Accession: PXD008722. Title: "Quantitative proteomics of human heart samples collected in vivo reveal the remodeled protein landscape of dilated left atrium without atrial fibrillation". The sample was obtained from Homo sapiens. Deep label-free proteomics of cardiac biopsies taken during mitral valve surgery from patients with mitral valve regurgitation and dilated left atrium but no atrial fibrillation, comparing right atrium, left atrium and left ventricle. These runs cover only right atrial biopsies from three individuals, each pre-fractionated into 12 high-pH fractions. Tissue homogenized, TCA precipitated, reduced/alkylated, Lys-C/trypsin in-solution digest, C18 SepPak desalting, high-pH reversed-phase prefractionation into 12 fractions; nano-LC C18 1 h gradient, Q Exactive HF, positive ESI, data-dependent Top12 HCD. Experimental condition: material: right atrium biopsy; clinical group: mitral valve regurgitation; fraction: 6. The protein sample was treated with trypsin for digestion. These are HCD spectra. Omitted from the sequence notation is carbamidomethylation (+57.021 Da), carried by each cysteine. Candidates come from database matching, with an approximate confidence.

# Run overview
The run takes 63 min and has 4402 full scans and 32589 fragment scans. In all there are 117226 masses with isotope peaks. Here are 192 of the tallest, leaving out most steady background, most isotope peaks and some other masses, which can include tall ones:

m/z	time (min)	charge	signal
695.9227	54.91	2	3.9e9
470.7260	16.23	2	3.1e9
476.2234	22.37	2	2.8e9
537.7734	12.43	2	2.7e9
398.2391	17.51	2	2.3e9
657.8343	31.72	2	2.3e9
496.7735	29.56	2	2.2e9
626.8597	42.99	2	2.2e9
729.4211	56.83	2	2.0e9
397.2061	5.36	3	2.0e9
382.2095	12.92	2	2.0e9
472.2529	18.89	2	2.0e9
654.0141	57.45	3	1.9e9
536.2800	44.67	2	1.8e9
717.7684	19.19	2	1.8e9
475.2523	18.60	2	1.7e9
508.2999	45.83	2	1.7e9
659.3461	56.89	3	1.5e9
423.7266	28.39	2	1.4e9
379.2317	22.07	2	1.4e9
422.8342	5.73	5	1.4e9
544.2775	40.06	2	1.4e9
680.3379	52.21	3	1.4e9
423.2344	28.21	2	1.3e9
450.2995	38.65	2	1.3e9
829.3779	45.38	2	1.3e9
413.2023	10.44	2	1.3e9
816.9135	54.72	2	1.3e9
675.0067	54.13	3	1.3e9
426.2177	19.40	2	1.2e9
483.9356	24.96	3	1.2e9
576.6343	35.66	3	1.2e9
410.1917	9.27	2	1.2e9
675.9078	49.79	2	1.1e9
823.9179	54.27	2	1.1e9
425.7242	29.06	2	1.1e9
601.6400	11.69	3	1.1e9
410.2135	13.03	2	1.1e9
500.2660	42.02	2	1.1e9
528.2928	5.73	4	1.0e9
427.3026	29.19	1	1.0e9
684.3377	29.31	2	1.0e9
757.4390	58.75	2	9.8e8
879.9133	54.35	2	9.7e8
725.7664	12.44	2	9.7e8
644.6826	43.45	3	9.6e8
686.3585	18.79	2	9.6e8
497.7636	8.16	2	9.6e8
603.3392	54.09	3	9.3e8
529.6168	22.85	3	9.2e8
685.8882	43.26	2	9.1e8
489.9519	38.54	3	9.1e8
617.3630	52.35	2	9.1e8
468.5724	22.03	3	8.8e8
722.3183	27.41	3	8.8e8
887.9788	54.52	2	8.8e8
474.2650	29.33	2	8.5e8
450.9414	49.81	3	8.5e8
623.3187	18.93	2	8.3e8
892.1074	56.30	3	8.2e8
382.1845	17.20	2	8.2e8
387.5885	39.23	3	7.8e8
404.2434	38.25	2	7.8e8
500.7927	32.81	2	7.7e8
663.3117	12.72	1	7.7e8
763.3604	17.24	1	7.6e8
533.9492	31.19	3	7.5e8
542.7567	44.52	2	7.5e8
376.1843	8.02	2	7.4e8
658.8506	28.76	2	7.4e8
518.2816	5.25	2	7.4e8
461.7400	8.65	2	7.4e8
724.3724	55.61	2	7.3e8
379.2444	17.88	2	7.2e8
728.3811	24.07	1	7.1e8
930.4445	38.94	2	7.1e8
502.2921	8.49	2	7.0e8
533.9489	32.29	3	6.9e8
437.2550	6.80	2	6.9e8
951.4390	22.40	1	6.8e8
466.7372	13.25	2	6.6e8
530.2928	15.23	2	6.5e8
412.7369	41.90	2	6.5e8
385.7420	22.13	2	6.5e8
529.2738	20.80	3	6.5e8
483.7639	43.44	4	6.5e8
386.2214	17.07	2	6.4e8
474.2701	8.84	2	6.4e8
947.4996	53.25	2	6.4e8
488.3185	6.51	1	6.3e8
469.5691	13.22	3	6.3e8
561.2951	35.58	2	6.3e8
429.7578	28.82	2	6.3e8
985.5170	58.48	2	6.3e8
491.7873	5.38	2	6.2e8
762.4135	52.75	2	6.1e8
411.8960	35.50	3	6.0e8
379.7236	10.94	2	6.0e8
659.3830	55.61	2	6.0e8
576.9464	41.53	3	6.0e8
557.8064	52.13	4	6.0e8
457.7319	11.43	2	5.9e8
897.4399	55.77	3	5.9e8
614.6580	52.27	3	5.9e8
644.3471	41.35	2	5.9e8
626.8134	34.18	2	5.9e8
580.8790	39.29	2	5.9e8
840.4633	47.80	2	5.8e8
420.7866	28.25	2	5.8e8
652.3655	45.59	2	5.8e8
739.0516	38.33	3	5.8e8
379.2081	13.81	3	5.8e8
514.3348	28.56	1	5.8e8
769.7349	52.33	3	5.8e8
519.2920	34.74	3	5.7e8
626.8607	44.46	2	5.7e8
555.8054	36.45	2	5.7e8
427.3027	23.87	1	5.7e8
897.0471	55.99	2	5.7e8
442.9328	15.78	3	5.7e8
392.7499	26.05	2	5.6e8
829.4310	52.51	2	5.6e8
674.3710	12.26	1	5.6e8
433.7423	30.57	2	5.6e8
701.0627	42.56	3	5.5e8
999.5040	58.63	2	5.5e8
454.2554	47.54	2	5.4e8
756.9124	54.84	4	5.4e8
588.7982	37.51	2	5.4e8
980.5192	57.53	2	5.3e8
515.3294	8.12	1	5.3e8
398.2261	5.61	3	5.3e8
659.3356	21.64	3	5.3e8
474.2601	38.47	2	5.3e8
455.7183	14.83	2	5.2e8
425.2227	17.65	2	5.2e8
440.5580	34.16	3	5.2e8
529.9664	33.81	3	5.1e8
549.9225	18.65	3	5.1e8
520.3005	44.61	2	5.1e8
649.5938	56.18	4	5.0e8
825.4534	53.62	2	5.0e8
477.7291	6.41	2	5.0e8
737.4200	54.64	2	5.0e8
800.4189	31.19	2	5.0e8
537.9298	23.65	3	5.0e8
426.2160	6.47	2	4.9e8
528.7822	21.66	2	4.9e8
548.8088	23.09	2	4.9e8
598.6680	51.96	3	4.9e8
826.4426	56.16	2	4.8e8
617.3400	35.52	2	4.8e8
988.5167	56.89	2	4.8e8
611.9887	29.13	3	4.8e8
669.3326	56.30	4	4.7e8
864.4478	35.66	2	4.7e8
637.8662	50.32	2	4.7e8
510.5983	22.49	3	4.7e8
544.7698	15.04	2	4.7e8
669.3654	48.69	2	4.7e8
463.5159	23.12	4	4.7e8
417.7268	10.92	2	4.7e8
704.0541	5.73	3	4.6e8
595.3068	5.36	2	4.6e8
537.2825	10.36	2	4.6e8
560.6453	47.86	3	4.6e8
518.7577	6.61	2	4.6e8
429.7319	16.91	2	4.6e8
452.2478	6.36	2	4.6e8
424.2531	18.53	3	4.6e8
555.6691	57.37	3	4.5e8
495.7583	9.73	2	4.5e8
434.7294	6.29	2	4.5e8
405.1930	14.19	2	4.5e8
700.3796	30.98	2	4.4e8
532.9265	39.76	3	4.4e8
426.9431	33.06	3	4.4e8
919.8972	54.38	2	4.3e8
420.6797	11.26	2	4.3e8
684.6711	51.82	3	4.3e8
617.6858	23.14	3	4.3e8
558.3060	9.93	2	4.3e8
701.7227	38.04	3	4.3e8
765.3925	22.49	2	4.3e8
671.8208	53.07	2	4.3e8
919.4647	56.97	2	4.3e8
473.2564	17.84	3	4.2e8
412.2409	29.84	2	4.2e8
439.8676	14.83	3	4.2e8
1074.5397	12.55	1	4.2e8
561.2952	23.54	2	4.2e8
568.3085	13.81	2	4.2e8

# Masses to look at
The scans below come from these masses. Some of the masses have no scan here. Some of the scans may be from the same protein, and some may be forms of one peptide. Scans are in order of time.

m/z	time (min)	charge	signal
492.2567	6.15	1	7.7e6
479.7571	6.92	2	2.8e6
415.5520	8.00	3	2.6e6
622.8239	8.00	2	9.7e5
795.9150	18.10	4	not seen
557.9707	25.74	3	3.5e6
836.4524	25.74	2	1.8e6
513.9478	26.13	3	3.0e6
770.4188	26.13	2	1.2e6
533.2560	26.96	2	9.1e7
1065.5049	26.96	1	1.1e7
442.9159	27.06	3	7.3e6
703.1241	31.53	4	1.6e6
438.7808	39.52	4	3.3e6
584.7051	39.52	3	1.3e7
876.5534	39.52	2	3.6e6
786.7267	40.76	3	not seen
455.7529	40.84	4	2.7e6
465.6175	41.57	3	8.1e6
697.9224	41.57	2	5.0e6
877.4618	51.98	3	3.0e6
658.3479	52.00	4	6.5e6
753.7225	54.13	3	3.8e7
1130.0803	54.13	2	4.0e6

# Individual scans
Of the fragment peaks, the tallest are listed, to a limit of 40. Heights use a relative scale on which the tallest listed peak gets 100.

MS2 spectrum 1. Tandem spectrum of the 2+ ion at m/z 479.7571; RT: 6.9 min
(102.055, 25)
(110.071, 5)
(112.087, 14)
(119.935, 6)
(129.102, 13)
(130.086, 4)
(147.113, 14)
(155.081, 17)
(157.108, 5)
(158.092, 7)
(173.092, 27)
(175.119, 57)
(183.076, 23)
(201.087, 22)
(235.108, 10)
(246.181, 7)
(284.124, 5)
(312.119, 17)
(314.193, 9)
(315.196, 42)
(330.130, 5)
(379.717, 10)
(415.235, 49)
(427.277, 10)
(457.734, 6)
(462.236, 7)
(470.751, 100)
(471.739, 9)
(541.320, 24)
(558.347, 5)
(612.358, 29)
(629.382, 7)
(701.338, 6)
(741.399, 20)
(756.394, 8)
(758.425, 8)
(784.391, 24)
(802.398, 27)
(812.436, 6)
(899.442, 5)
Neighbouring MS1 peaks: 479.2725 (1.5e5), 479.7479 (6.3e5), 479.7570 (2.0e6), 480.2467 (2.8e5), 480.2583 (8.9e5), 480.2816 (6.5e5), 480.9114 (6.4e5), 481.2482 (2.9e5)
Putative peptide: EAEANLRR
ID confidence: 0.99
From: E3 ubiquitin-protein ligase HECTD1 (HECTD1, Q9ULT8)
What each peak is:
(102.055, 25) a1
(110.071, 5) unknown
(112.087, 14) imm. R-NH3
(119.935, 6) unknown
(129.102, 13) unknown
(130.086, 4) unknown
(147.113, 14) unknown
(155.081, 17) unknown
(157.108, 5) y1-H2O
(158.092, 7) y1-NH3
(173.092, 27) a2
(175.119, 57) y1
(183.076, 23) b2-H2O
(201.087, 22) b2
(235.108, 10) unknown
(246.181, 7) unknown
(284.124, 5) unknown
(312.119, 17) b3-H2O
(314.193, 9) y2-NH3
(315.196, 42) y5²⁺
(330.130, 5) b3
(379.717, 10) y6²⁺
(415.235, 49) y7²⁺
(427.277, 10) y3-NH3
(457.734, 6) unknown
(462.236, 7) unknown
(470.751, 100) precursor-H2O²⁺
(471.739, 9) unknown
(541.320, 24) y4-NH3
(558.347, 5) y4
(612.358, 29) y5-NH3
(629.382, 7) y5
(701.338, 6) unknown
(741.399, 20) y6-NH3
(756.394, 8) unknown
(758.425, 8) y6
(784.391, 24) b7
(802.398, 27) unknown
(812.436, 6) y7-NH3
(899.442, 5) unknown

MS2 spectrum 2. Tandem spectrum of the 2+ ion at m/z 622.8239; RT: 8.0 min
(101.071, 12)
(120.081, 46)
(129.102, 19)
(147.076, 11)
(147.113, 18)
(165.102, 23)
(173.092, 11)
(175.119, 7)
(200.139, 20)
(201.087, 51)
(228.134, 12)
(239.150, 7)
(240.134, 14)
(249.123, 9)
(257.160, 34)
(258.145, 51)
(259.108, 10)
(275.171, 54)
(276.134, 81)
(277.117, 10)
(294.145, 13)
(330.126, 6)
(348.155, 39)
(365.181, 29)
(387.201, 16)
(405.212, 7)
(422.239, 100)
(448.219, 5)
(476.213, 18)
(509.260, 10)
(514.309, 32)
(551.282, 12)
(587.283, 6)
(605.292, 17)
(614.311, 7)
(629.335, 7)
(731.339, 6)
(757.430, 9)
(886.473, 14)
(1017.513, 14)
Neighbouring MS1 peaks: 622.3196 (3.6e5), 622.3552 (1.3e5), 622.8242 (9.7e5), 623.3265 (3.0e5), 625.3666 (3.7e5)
Putative peptide: NLMEKDPNKR
ID confidence: 0.99
From: Calcium/calmodulin-dependent protein kinase type 1D (CAMK1D, Q8IU85)
What each peak is:
(101.071, 12) unknown
(120.081, 46) unknown
(129.102, 19) unknown
(147.076, 11) unknown
(147.113, 18) unknown
(165.102, 23) unknown
(173.092, 11) unknown
(175.119, 7) y1
(200.139, 20) a2
(201.087, 51) unknown
(228.134, 12) b2
(239.150, 7) unknown
(240.134, 14) unknown
(249.123, 9) unknown
(257.160, 34) unknown
(258.145, 51) unknown
(259.108, 10) unknown
(275.171, 54) unknown
(276.134, 81) unknown
(277.117, 10) unknown
(294.145, 13) unknown
(330.126, 6) unknown
(348.155, 39) unknown
(365.181, 29) unknown
(387.201, 16) unknown
(405.212, 7) unknown
(422.239, 100) unknown
(448.219, 5) unknown
(476.213, 18) unknown
(509.260, 10) y8²⁺
(514.309, 32) y4
(551.282, 12) unknown
(587.283, 6) unknown
(605.292, 17) unknown
(614.311, 7) precursor-NH3²⁺
(629.335, 7) y5
(731.339, 6) b6
(757.430, 9) y6
(886.473, 14) y7
(1017.513, 14) y8

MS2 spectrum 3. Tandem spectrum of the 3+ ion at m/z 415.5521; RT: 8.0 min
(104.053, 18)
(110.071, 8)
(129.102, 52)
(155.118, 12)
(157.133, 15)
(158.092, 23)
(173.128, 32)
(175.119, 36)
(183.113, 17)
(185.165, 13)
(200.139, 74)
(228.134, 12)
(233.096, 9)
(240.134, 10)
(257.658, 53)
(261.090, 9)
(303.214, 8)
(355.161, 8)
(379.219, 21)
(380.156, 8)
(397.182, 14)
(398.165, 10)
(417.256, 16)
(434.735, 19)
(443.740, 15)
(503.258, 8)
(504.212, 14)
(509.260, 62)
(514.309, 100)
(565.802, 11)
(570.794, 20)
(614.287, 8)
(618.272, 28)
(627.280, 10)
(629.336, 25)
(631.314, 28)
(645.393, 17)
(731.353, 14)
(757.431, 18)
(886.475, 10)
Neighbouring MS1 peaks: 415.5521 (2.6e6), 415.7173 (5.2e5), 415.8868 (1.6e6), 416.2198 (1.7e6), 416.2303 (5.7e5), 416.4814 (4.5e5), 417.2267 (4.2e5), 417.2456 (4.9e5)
The same neutral mass as scan 2, at another charge and at about the same time. The peaks in common include that scan's b2, y1, y4, y5, y6, y7 and y8²⁺.
Putative peptide: NLMEKDPNKR
ID confidence: 0.99
From: Calcium/calmodulin-dependent protein kinase type 1D (CAMK1D, Q8IU85)
What each peak is:
(104.053, 18) imm. M
(110.071, 8) unknown
(129.102, 52) unknown
(155.118, 12) unknown
(157.133, 15) unknown
(158.092, 23) y1-NH3
(173.128, 32) unknown
(175.119, 36) y1
(183.113, 17) unknown
(185.165, 13) unknown
(200.139, 74) a2
(228.134, 12) b2
(233.096, 9) int(ME-CO)
(240.134, 10) unknown
(257.658, 53) y4²⁺
(261.090, 9) int(ME)
(303.214, 8) y2
(355.161, 8) unknown
(379.219, 21) y6²⁺
(380.156, 8) unknown
(397.182, 14) unknown
(398.165, 10) unknown
(417.256, 16) y3
(434.735, 19) y7-H2O²⁺
(443.740, 15) y7²⁺
(503.258, 8) unknown
(504.212, 14) int(MEKD)
(509.260, 62) y8²⁺
(514.309, 100) y4
(565.802, 11) y9²⁺
(570.794, 20) unknown
(614.287, 8) unknown
(618.272, 28) unknown
(627.280, 10) unknown
(629.336, 25) y5
(631.314, 28) unknown
(645.393, 17) unknown
(731.353, 14) unknown
(757.431, 18) y6
(886.475, 10) y7

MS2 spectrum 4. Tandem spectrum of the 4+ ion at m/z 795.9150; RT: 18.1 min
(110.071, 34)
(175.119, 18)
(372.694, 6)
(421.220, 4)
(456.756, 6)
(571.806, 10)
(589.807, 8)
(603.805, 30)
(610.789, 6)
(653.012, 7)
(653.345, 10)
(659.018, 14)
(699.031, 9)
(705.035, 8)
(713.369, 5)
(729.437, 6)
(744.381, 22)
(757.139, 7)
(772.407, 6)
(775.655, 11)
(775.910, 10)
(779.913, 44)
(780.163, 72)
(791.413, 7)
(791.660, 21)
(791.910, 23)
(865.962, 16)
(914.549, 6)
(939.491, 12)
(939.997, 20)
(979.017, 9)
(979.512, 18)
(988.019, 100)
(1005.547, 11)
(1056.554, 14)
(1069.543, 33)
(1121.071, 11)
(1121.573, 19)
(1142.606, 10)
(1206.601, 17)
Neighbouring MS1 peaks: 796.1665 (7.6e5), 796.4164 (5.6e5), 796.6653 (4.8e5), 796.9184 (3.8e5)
Putative peptide: VRGVAM[Oxidation]NPVEHPFGGGNH[Oxidation]QHIGKPSTIRR
ID confidence: 0.20
Alternative assignments: VRGVAM[Oxidation]NPVEHPFGGGNHQH[Oxidation]IGKPSTIRR - 0.20
The doubt is over which residue is modified.
From: Large ribosomal subunit protein uL2 (RPL8, P62917), if the peptide is right
What each peak is (first sequence):
(110.071, 34) imm. H
(175.119, 18) y1
(372.694, 6) b7²⁺
(421.220, 4) b8²⁺
(456.756, 6) unknown
(571.806, 10) unknown
(589.807, 8) unknown
(603.805, 30) b11²⁺
(610.789, 6) unknown
(653.012, 7) unknown
(653.345, 10) unknown
(659.018, 14) y18³⁺
(699.031, 9) unknown
(705.035, 8) unknown
(713.369, 5) unknown
(729.437, 6) y6
(744.381, 22) b7
(757.139, 7) unknown
(772.407, 6) unknown
(775.655, 11) unknown
(775.910, 10) unknown
(779.913, 44) precursor-CH4SO⁴⁺
(780.163, 72) precursor-CH4SO⁴⁺ M+1
(791.413, 7) precursor-H2O⁴⁺
(791.660, 21) precursor-NH3⁴⁺
(791.910, 23) precursor-NH3⁴⁺ M+1
(865.962, 16) y16²⁺
(914.549, 6) y8
(939.491, 12) y17²⁺
(939.997, 20) y17²⁺ M+1
(979.017, 9) y18-H2O²⁺
(979.512, 18) y18-NH3²⁺
(988.019, 100) y18²⁺
(1005.547, 11) b10-CH4SO
(1056.554, 14) y19²⁺
(1069.543, 33) b10
(1121.071, 11) y20²⁺
(1121.573, 19) y20²⁺ M+1
(1142.606, 10) b11-CH4SO
(1206.601, 17) b11

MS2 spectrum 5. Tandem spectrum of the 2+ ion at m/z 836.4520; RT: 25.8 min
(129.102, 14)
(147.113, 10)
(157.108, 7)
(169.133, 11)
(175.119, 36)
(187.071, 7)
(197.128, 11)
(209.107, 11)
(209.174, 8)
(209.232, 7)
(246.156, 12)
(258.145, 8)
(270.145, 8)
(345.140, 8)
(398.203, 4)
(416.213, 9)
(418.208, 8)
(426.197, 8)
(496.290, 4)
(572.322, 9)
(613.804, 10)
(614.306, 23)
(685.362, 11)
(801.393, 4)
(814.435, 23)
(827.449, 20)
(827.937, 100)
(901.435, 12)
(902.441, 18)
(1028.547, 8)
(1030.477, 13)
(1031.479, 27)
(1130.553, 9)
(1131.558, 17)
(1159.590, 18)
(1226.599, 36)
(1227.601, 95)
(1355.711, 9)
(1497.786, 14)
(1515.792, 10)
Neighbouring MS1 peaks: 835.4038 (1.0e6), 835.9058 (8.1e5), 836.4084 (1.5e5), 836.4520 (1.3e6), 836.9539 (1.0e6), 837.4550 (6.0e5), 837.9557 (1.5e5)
Putative peptide: RTALVANTSNMPVAAR
ID confidence: 0.90
From: V-type proton ATPase catalytic subunit A (ATP6V1A, P38606)
What each peak is:
(129.102, 14) unknown
(147.113, 10) unknown
(157.108, 7) y1-H2O
(169.133, 11) unknown
(175.119, 36) y1
(187.071, 7) unknown
(197.128, 11) unknown
(209.107, 11) unknown
(209.174, 8) unknown
(209.232, 7) unknown
(246.156, 12) y2
(258.145, 8) unknown
(270.145, 8) unknown
(345.140, 8) unknown
(398.203, 4) unknown
(416.213, 9) unknown
(418.208, 8) unknown
(426.197, 8) unknown
(496.290, 4) y5-NH3
(572.322, 9) unknown
(613.804, 10) unknown
(614.306, 23) unknown
(685.362, 11) unknown
(801.393, 4) unknown
(814.435, 23) unknown
(827.449, 20) precursor-H2O²⁺
(827.937, 100) precursor-NH3²⁺
(901.435, 12) unknown
(902.441, 18) unknown
(1028.547, 8) b10
(1030.477, 13) unknown
(1031.479, 27) unknown
(1130.553, 9) unknown
(1131.558, 17) y11
(1159.590, 18) b11
(1226.599, 36) unknown
(1227.601, 95) unknown
(1355.711, 9) b13
(1497.786, 14) b15
(1515.792, 10) y15
Probably co-isolated: VGTGEPVETDNPVEAR (2+), giving 258.145 b3, 685.362 y6, 901.435 y8, 1030.477 y9, 1226.599 y11

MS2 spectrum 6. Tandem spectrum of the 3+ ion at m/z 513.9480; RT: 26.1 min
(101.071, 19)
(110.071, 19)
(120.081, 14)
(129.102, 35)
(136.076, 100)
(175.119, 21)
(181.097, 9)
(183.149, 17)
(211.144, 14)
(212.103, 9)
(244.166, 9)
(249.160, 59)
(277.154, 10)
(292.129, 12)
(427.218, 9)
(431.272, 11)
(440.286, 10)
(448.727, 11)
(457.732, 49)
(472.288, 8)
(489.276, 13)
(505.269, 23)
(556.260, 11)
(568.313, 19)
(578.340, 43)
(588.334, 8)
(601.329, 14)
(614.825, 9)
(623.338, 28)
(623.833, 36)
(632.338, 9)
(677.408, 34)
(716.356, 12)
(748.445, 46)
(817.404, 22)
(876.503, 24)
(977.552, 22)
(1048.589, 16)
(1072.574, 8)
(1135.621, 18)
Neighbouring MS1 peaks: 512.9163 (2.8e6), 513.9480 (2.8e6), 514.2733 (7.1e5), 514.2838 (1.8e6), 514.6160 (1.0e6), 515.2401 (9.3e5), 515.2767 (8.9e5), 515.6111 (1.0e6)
Putative peptide: LYQSATQAVFQKR
ID confidence: 0.99
From: Geranylgeranyl transferase type-2 subunit alpha (RABGGTA, Q92696)
What each peak is:
(101.071, 19) imm. Q
(110.071, 19) unknown
(120.081, 14) imm. F
(129.102, 35) unknown
(136.076, 100) imm. Y
(175.119, 21) y1
(181.097, 9) unknown
(183.149, 17) unknown
(211.144, 14) unknown
(212.103, 9) unknown
(244.166, 9) unknown
(249.160, 59) a2
(277.154, 10) b2
(292.129, 12) int(YQ)
(427.218, 9) unknown
(431.272, 11) y3
(440.286, 10) unknown
(448.727, 11) unknown
(457.732, 49) unknown
(472.288, 8) unknown
(489.276, 13) y8²⁺
(505.269, 23) unknown
(556.260, 11) unknown
(568.313, 19) y10²⁺
(578.340, 43) y4
(588.334, 8) unknown
(601.329, 14) unknown
(614.825, 9) unknown
(623.338, 28) y11-H2O²⁺
(623.833, 36) y11-NH3²⁺
(632.338, 9) y11²⁺
(677.408, 34) y5
(716.356, 12) unknown
(748.445, 46) y6
(817.404, 22) unknown
(876.503, 24) y7
(977.552, 22) y8
(1048.589, 16) y9
(1072.574, 8) unknown
(1135.621, 18) y10

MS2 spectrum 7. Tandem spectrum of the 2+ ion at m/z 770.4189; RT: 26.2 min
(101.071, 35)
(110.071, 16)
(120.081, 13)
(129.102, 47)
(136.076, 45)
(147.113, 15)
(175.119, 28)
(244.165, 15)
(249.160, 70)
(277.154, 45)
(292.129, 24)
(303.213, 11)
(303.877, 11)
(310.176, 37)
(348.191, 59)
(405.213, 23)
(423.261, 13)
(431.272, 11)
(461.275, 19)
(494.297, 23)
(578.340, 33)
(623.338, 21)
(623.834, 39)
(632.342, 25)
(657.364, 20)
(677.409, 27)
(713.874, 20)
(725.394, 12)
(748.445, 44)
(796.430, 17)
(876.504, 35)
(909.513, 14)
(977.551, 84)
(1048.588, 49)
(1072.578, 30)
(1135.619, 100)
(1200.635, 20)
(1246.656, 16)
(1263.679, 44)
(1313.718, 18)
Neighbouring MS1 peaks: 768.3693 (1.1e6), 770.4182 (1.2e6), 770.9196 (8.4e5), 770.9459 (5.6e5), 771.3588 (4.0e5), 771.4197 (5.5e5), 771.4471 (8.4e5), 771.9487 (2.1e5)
Same neutral mass as scan 6, in a different charge state and at about the same time. Recurring here: that scan's y4, y5, y6, y7, y8, y9, y10 and y11²⁺.
Putative peptide: LYQSATQAVFQKR
ID confidence: 0.99
From: Geranylgeranyl transferase type-2 subunit alpha (RABGGTA, Q92696)
What each peak is:
(101.071, 35) imm. Q
(110.071, 16) unknown
(120.081, 13) imm. F
(129.102, 47) unknown
(136.076, 45) imm. Y
(147.113, 15) unknown
(175.119, 28) y1
(244.165, 15) unknown
(249.160, 70) a2
(277.154, 45) b2
(292.129, 24) int(YQ)
(303.213, 11) y2
(303.877, 11) unknown
(310.176, 37) unknown
(348.191, 59) unknown
(405.213, 23) b3
(423.261, 13) unknown
(431.272, 11) y3
(461.275, 19) unknown
(494.297, 23) unknown
(578.340, 33) y4
(623.338, 21) y11-H2O²⁺
(623.834, 39) y11-NH3²⁺
(632.342, 25) y11²⁺
(657.364, 20) unknown
(677.409, 27) y5
(713.874, 20) y12²⁺
(725.394, 12) unknown
(748.445, 44) y6
(796.430, 17) unknown
(876.504, 35) y7
(909.513, 14) unknown
(977.551, 84) y8
(1048.588, 49) y9
(1072.578, 30) unknown
(1135.619, 100) y10
(1200.635, 20) unknown
(1246.656, 16) y11-NH3
(1263.679, 44) y11
(1313.718, 18) unknown
Probably co-isolated: KVIQYLAHVASSPK (2+), giving 147.113 y1, 244.165 y2, 725.394 y7, 796.430 y8, 909.513 y9, 1072.578 y10, 1200.635 y11, 1313.718 y12

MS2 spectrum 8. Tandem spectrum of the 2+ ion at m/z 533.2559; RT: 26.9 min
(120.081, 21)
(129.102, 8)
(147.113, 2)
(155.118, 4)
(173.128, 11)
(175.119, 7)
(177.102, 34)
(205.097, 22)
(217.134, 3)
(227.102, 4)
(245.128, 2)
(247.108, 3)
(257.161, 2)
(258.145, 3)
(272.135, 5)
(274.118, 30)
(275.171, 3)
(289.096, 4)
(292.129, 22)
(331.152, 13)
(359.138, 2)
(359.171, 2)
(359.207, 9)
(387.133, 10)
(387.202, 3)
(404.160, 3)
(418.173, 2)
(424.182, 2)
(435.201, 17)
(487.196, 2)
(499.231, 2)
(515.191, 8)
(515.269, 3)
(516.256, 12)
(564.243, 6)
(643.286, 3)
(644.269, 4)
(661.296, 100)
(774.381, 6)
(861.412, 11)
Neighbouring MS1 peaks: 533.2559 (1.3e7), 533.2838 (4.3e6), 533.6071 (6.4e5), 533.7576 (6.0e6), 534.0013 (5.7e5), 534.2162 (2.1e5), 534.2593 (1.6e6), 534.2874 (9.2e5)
Putative peptide: GFSIPECQK
ID confidence: 0.99
From: Citrate synthase, mitochondrial (CS, O75390)
What each peak is:
(120.081, 21) imm. F
(129.102, 8) y1-H2O
(147.113, 2) y1
(155.118, 4) unknown
(173.128, 11) unknown
(175.119, 7) unknown
(177.102, 34) a2
(205.097, 22) b2
(217.134, 3) unknown
(227.102, 4) int(PE)
(245.128, 2) unknown
(247.108, 3) unknown
(257.161, 2) y2-H2O
(258.145, 3) y2-NH3
(272.135, 5) unknown
(274.118, 30) b3-H2O
(275.171, 3) y2
(289.096, 4) int(CQ)
(292.129, 22) b3
(331.152, 13) y5²⁺
(359.138, 2) unknown
(359.171, 2) unknown
(359.207, 9) unknown
(387.133, 10) int(PEC)
(387.202, 3) b4-H2O
(404.160, 3) unknown
(418.173, 2) y3-NH3
(424.182, 2) unknown
(435.201, 17) y3
(487.196, 2) unknown
(499.231, 2) unknown
(515.191, 8) int(PECQ)
(515.269, 3) unknown
(516.256, 12) unknown
(564.243, 6) y4
(643.286, 3) y5-H2O
(644.269, 4) y5-NH3
(661.296, 100) y5
(774.381, 6) y6
(861.412, 11) y7

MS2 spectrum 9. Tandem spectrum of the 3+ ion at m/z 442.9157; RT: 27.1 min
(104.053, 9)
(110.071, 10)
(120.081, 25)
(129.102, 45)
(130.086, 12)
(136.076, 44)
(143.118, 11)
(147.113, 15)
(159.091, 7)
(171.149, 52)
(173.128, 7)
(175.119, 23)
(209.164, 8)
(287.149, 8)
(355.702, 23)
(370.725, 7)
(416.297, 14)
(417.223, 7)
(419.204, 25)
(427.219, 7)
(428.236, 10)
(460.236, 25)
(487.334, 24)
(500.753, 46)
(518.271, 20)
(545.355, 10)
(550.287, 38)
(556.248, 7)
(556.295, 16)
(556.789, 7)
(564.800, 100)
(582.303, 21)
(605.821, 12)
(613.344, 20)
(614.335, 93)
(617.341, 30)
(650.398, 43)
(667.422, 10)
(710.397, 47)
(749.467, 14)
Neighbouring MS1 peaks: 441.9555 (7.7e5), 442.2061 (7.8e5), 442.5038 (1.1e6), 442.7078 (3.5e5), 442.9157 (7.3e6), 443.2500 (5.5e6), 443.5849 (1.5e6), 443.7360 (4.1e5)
Putative peptide: VVFRDPYRFK
ID confidence: 0.99
From: Large ribosomal subunit protein uL2 (RPL8, P62917)
What each peak is:
(104.053, 9) unknown
(110.071, 10) unknown
(120.081, 25) imm. F
(129.102, 45) y1-H2O
(130.086, 12) y1-NH3
(136.076, 44) imm. Y
(143.118, 11) unknown
(147.113, 15) y1
(159.091, 7) unknown
(171.149, 52) a2
(173.128, 7) unknown
(175.119, 23) unknown
(209.164, 8) unknown
(287.149, 8) unknown
(355.702, 23) y5²⁺
(370.725, 7) unknown
(416.297, 14) unknown
(417.223, 7) int(PYR)
(419.204, 25) int(FRD)
(427.219, 7) unknown
(428.236, 10) unknown
(460.236, 25) unknown
(487.334, 24) unknown
(500.753, 46) unknown
(518.271, 20) int(VFRD)
(545.355, 10) unknown
(550.287, 38) unknown
(556.248, 7) unknown
(556.295, 16) unknown
(556.789, 7) unknown
(564.800, 100) y8²⁺
(582.303, 21) b9-NH3²⁺
(605.821, 12) y9-NH3²⁺
(613.344, 20) y4
(614.335, 93) y9²⁺
(617.341, 30) b5
(650.398, 43) unknown
(667.422, 10) unknown
(710.397, 47) y5
(749.467, 14) unknown

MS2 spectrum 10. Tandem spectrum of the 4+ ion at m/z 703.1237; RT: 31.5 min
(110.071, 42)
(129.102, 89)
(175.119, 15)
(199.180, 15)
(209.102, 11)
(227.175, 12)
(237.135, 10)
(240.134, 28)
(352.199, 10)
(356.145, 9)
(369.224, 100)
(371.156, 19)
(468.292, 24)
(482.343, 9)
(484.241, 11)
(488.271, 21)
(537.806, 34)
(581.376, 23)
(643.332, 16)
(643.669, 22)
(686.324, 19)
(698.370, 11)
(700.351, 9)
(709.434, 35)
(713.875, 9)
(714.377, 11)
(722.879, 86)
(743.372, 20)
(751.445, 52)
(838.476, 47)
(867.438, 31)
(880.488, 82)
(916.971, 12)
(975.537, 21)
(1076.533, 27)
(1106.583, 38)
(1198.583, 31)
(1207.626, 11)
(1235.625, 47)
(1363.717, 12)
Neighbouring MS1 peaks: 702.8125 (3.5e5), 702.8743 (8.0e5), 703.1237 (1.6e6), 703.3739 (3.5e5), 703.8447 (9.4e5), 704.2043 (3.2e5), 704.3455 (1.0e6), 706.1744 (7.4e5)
Putative peptide: LLVRGPDEPEEKPASDVHEQLVPPR picked at isotope +2
ID confidence: 0.99
From: Obscurin (OBSCN, Q5VST9)
What each peak is:
(110.071, 42) imm. H
(129.102, 89) unknown
(175.119, 15) y1
(199.180, 15) a2
(209.102, 11) unknown
(227.175, 12) b2
(237.135, 10) int(VH)
(240.134, 28) unknown
(352.199, 10) y3-NH3
(356.145, 9) int(EPE)
(369.224, 100) y3
(371.156, 19) int(PASD)
(468.292, 24) y4
(482.343, 9) b4
(484.241, 11) int(PEEK)
(488.271, 21) y8²⁺
(537.806, 34) y9²⁺
(581.376, 23) y5
(643.332, 16) y17³⁺
(643.669, 22) y17³⁺ M+1
(686.324, 19) unknown
(698.370, 11) precursor-NH3⁴⁺
(700.351, 9) b19³⁺
(709.434, 35) y6
(713.875, 9) y13-H2O²⁺
(714.377, 11) y13-H2O²⁺ M+1
(722.879, 86) y13²⁺
(743.372, 20) unknown
(751.445, 52) b7
(838.476, 47) y7
(867.438, 31) b16²⁺
(880.488, 82) b8
(916.971, 12) b17²⁺
(975.537, 21) y8
(1076.533, 27) unknown
(1106.583, 38) b10
(1198.583, 31) unknown
(1207.626, 11) a11
(1235.625, 47) b11
(1363.717, 12) b12

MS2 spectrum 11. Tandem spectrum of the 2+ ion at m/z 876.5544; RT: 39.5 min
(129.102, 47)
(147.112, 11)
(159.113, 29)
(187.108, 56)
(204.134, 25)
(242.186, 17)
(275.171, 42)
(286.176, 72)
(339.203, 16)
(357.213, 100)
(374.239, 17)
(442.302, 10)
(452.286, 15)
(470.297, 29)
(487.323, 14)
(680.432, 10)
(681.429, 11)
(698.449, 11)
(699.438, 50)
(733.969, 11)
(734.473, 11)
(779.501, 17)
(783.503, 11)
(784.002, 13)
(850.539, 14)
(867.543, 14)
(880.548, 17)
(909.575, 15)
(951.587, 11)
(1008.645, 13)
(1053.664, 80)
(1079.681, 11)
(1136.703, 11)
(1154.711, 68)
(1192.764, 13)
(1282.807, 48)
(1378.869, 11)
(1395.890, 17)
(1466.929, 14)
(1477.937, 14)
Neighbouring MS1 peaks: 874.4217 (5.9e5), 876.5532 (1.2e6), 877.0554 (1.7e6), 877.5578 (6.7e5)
Putative peptide: SVVALKTPIKVELVAGK
ID confidence: 0.98
From: CDGSH iron-sulfur domain-containing protein 3, mitochondrial (CISD3, P0C7P0)
What each peak is:
(129.102, 47) y1-H2O
(147.112, 11) y1
(159.113, 29) a2
(187.108, 56) b2
(204.134, 25) y2
(242.186, 17) int(LK)
(275.171, 42) y3
(286.176, 72) b3
(339.203, 16) b4-H2O
(357.213, 100) b4
(374.239, 17) y4
(442.302, 10) a5
(452.286, 15) b5-H2O
(470.297, 29) b5
(487.323, 14) y5
(680.432, 10) int(PIKVEL)
(681.429, 11) b7-H2O
(698.449, 11) y13²⁺
(699.438, 50) b7
(733.969, 11) y14²⁺
(734.473, 11) y14²⁺ M+1
(779.501, 17) unknown
(783.503, 11) y15²⁺
(784.002, 13) y15²⁺ M+1
(850.539, 14) unknown
(867.543, 14) precursor-H2O²⁺
(880.548, 17) unknown
(909.575, 15) b9
(951.587, 11) unknown
(1008.645, 13) unknown
(1053.664, 80) y10
(1079.681, 11) unknown
(1136.703, 11) y11-H2O
(1154.711, 68) y11
(1192.764, 13) unknown
(1282.807, 48) y12
(1378.869, 11) b13
(1395.890, 17) y13
(1466.929, 14) y14
(1477.937, 14) b14

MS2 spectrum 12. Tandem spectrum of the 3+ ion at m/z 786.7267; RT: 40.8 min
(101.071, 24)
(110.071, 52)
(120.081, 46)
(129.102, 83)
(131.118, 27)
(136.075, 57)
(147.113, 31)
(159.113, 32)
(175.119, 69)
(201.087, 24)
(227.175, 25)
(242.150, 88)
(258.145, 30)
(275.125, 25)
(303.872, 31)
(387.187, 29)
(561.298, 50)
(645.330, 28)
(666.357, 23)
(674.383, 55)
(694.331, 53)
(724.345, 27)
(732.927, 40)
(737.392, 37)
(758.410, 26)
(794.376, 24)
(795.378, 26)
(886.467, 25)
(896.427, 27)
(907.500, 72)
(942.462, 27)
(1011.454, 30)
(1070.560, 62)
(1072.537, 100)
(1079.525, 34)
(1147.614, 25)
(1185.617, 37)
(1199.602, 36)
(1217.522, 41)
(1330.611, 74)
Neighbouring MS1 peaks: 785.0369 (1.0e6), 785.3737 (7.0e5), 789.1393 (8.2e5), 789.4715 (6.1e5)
Putative peptide: HHHIDQLGDGTCSLLITGLDR
ID confidence: 0.90
From: Obscurin (OBSCN, Q5VST9)
What each peak is:
(101.071, 24) imm. Q
(110.071, 52) imm. H
(120.081, 46) unknown
(129.102, 83) unknown
(131.118, 27) unknown
(136.075, 57) unknown
(147.113, 31) unknown
(159.113, 32) unknown
(175.119, 69) y1
(201.087, 24) unknown
(227.175, 25) unknown
(242.150, 88) unknown
(258.145, 30) unknown
(275.125, 25) b2
(303.872, 31) unknown
(387.187, 29) unknown
(561.298, 50) y5
(645.330, 28) unknown
(666.357, 23) unknown
(674.383, 55) y6
(694.331, 53) unknown
(724.345, 27) unknown
(732.927, 40) unknown
(737.392, 37) unknown
(758.410, 26) unknown
(794.376, 24) unknown
(795.378, 26) unknown
(886.467, 25) unknown
(896.427, 27) unknown
(907.500, 72) unknown
(942.462, 27) unknown
(1011.454, 30) unknown
(1070.560, 62) unknown
(1072.537, 100) unknown
(1079.525, 34) unknown
(1147.614, 25) y10
(1185.617, 37) unknown
(1199.602, 36) unknown
(1217.522, 41) unknown
(1330.611, 74) unknown

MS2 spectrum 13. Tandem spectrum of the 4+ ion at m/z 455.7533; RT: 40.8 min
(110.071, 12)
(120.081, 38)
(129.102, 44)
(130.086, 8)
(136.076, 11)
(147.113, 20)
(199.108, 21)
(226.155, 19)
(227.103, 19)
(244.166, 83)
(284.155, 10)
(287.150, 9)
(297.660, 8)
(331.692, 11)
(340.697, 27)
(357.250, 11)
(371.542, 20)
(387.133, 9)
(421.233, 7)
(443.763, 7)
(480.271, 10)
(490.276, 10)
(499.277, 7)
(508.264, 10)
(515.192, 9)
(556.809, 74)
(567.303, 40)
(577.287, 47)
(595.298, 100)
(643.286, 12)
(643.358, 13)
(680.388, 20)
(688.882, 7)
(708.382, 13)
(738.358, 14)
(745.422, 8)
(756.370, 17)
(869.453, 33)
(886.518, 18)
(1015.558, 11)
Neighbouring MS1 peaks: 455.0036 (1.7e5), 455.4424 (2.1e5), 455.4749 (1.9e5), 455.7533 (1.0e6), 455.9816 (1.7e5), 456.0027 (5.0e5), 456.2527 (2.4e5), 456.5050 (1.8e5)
Putative peptide: FRGFSIPECQKLLPK
ID confidence: 0.99
From: Citrate synthase, mitochondrial (CS, O75390)
What each peak is:
(110.071, 12) unknown
(120.081, 38) imm. F
(129.102, 44) y1-H2O
(130.086, 8) y1-NH3
(136.076, 11) unknown
(147.113, 20) y1
(199.108, 21) int(PE-CO)
(226.155, 19) y2-H2O
(227.103, 19) int(PE)
(244.166, 83) y2
(284.155, 10) unknown
(287.150, 9) b2-NH3
(297.660, 8) unknown
(331.692, 11) unknown
(340.697, 27) unknown
(357.250, 11) y3
(371.542, 20) y9³⁺
(387.133, 9) int(PEC)
(421.233, 7) unknown
(443.763, 7) y7²⁺
(480.271, 10) a4
(490.276, 10) unknown
(499.277, 7) y8-H2O²⁺
(508.264, 10) b4
(515.192, 9) int(PECQ)
(556.809, 74) y9²⁺
(567.303, 40) a5
(577.287, 47) b5-H2O
(595.298, 100) b5
(643.286, 12) int(PECQK)
(643.358, 13) unknown
(680.388, 20) a6
(688.882, 7) unknown
(708.382, 13) b6
(738.358, 14) unknown
(745.422, 8) unknown
(756.370, 17) int(PECQKL)
(869.453, 33) unknown
(886.518, 18) y7
(1015.558, 11) y8

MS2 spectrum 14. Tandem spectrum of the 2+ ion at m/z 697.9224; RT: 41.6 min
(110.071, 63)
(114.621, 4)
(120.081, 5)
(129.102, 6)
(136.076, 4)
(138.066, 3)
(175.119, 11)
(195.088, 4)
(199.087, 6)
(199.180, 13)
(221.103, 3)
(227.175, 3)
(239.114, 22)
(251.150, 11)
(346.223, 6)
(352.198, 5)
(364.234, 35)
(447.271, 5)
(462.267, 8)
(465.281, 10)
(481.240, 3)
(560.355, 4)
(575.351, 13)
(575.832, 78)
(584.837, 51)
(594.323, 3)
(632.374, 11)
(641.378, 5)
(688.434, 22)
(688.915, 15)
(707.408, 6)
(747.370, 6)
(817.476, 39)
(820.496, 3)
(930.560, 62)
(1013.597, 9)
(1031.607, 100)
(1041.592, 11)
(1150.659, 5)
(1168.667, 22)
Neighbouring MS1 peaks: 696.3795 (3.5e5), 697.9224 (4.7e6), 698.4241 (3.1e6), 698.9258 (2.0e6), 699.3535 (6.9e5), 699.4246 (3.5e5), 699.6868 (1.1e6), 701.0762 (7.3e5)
Putative peptide: ILHTLEIISVTR
ID confidence: 0.99
From: Obscurin (OBSCN, Q5VST9)
What each peak is:
(110.071, 63) imm. H
(114.621, 4) unknown
(120.081, 5) unknown
(129.102, 6) unknown
(136.076, 4) unknown
(138.066, 3) unknown
(175.119, 11) y1
(195.088, 4) unknown
(199.087, 6) unknown
(199.180, 13) a2
(221.103, 3) int(HT-H2O)
(227.175, 3) b2
(239.114, 22) int(HT)
(251.150, 11) int(LH)
(346.223, 6) b3-H2O
(352.198, 5) int(LHT)
(364.234, 35) b3
(447.271, 5) b4-H2O
(462.267, 8) y4
(465.281, 10) b4
(481.240, 3) int(HTLE)
(560.355, 4) b5-H2O
(575.351, 13) y5
(575.832, 78) y10-H2O²⁺
(584.837, 51) y10²⁺
(594.323, 3) unknown
(632.374, 11) y11-H2O²⁺
(641.378, 5) y11²⁺
(688.434, 22) y6
(688.915, 15) precursor-H2O²⁺
(707.408, 6) b6
(747.370, 6) unknown
(817.476, 39) y7
(820.496, 3) b7
(930.560, 62) y8
(1013.597, 9) y9-H2O
(1031.607, 100) y9
(1041.592, 11) unknown
(1150.659, 5) y10-H2O
(1168.667, 22) y10

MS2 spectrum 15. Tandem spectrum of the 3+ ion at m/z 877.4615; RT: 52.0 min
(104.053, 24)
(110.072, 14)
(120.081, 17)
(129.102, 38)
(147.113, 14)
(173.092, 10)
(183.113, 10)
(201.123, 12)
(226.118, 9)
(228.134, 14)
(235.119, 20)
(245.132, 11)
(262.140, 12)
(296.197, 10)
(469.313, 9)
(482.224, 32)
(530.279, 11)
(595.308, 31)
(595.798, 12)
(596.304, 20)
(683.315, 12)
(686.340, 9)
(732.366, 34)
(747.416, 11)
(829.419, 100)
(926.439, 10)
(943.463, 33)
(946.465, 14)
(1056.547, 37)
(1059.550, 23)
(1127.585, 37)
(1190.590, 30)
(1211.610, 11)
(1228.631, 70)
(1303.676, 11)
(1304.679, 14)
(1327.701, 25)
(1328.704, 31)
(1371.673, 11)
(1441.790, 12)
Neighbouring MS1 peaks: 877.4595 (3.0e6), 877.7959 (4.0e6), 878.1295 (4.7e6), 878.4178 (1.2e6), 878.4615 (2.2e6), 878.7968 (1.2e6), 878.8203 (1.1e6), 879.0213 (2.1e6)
Putative peptide: INKLM[Oxidation]NESLMLVTALNPHIGYDK
ID confidence: 0.99
From: Fumarate hydratase, mitochondrial (FH, P07954)
What each peak is:
(104.053, 24) imm. M
(110.072, 14) imm. H
(120.081, 17) unknown
(129.102, 38) y1-H2O
(147.113, 14) y1
(173.092, 10) int(TA)
(183.113, 10) int(SL-H2O)
(201.123, 12) int(SL)
(226.118, 9) unknown
(228.134, 14) b2
(235.119, 20) int(PH)
(245.132, 11) int(LM)
(262.140, 12) y2
(296.197, 10) unknown
(469.313, 9) b4
(482.224, 32) y4
(530.279, 11) b9²⁺
(595.308, 31) y5
(595.798, 12) b10²⁺
(596.304, 20) unknown
(683.315, 12) int(PHIGYD)
(686.340, 9) unknown
(732.366, 34) y6
(747.416, 11) unknown
(829.419, 100) y7
(926.439, 10) y8-NH3
(943.463, 33) y8
(946.465, 14) b8
(1056.547, 37) y9
(1059.550, 23) b9
(1127.585, 37) y10
(1190.590, 30) b10
(1211.610, 11) y11-NH3
(1228.631, 70) y11
(1303.676, 11) b11
(1304.679, 14) b11 M+1
(1327.701, 25) y12
(1328.704, 31) y12 M+1
(1371.673, 11) unknown
(1441.790, 12) unknown

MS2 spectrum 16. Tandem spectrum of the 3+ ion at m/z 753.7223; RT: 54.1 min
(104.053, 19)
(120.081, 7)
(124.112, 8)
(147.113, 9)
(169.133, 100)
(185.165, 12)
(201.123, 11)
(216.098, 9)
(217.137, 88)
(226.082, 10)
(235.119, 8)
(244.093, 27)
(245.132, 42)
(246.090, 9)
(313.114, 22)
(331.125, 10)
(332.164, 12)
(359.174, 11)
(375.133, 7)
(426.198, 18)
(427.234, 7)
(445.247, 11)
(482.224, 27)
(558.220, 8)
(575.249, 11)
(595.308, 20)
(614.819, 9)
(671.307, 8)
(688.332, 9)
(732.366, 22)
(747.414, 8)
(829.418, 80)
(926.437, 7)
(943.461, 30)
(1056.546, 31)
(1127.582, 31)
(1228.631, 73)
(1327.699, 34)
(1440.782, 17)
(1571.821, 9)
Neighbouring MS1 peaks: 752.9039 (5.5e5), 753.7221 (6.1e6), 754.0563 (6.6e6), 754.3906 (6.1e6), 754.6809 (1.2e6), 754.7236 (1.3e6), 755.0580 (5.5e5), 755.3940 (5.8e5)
Relative to scan 15, the neutral mass is about 371.22 Da lighter. The peaks in common include that scan's y5, y6, y7, y8, y9, y10, y11 and y12. Shifted by that mass: that scan's b8 to 575.249 (b5 here), b9 to 688.332 (b6 here).
Putative peptide: LMNESLMLVTALNPHIGYDK
ID confidence: 0.99
From: Fumarate hydratase, mitochondrial (FH, P07954)
What each peak is:
(104.053, 19) imm. M
(120.081, 7) unknown
(124.112, 8) unknown
(147.113, 9) y1
(169.133, 100) unknown
(185.165, 12) unknown
(201.123, 11) int(SL)
(216.098, 9) int(NE-CO)
(217.137, 88) a2
(226.082, 10) int(NE-H2O)
(235.119, 8) int(PH)
(244.093, 27) int(NE)
(245.132, 42) b2
(246.090, 9) int(MN)
(313.114, 22) int(NES-H2O)
(331.125, 10) int(NES)
(332.164, 12) int(SLM)
(359.174, 11) b3
(375.133, 7) int(MNE)
(426.198, 18) unknown
(427.234, 7) unknown
(445.247, 11) int(SLML)
(482.224, 27) y4
(558.220, 8) b5-NH3
(575.249, 11) b5
(595.308, 20) y5
(614.819, 9) y11²⁺
(671.307, 8) b6-NH3
(688.332, 9) b6
(732.366, 22) y6
(747.414, 8) unknown
(829.418, 80) y7
(926.437, 7) y8-NH3
(943.461, 30) y8
(1056.546, 31) y9
(1127.582, 31) y10
(1228.631, 73) y11
(1327.699, 34) y12
(1440.782, 17) y13
(1571.821, 9) y14

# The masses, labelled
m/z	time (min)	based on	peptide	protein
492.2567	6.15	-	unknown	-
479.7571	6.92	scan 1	EAEANLRR	HECTD1
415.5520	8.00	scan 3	NLMEKDPNKR	CAMK1D
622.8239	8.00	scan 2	NLMEKDPNKR	CAMK1D
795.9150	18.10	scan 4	VRGVAM[Oxidation]NPVEHPFGGGNH[Oxidation]QHIGKPSTIRR (only a guess)	RPL8, if the peptide is right
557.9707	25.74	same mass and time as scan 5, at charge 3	RTALVANTSNMPVAAR	ATP6V1A
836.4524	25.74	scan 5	RTALVANTSNMPVAAR	ATP6V1A
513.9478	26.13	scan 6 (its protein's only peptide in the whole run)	LYQSATQAVFQKR	RABGGTA (rests on one peptide)
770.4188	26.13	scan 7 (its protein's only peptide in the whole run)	LYQSATQAVFQKR	RABGGTA (rests on one peptide)
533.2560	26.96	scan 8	GFSIPECQK	CS
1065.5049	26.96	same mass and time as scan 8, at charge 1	GFSIPECQK	CS
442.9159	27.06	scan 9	VVFRDPYRFK	RPL8
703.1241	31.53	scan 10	LLVRGPDEPEEKPASDVHEQLVPPR picked at isotope +2	OBSCN
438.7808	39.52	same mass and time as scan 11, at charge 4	SVVALKTPIKVELVAGK	CISD3
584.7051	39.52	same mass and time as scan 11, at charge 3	SVVALKTPIKVELVAGK	CISD3
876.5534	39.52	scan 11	SVVALKTPIKVELVAGK	CISD3
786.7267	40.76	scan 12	HHHIDQLGDGTCSLLITGLDR	OBSCN
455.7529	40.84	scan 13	FRGFSIPECQKLLPK	CS
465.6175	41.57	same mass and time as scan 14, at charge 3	ILHTLEIISVTR	OBSCN
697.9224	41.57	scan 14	ILHTLEIISVTR	OBSCN
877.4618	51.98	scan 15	INKLM[Oxidation]NESLMLVTALNPHIGYDK	FH
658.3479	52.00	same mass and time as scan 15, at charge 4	INKLM[Oxidation]NESLMLVTALNPHIGYDK	FH
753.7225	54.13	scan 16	LMNESLMLVTALNPHIGYDK	FH
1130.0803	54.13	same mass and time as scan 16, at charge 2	LMNESLMLVTALNPHIGYDK	FH

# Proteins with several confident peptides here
- Scans 8 and 13: 2 peptides of Citrate synthase, mitochondrial (CS, O75390). These scans cover residues 93-107 of its 466 residues.
- Scans 10, 12 and 14: 3 peptides of Obscurin (OBSCN, Q5VST9). These scans cover residues 4943-4963, 5314-5325 and 5348-5372 of its 7968 residues.
- Scans 15 and 16: 2 peptides of Fumarate hydratase, mitochondrial (FH, P07954). These scans cover residues 445-467 of its 510 residues.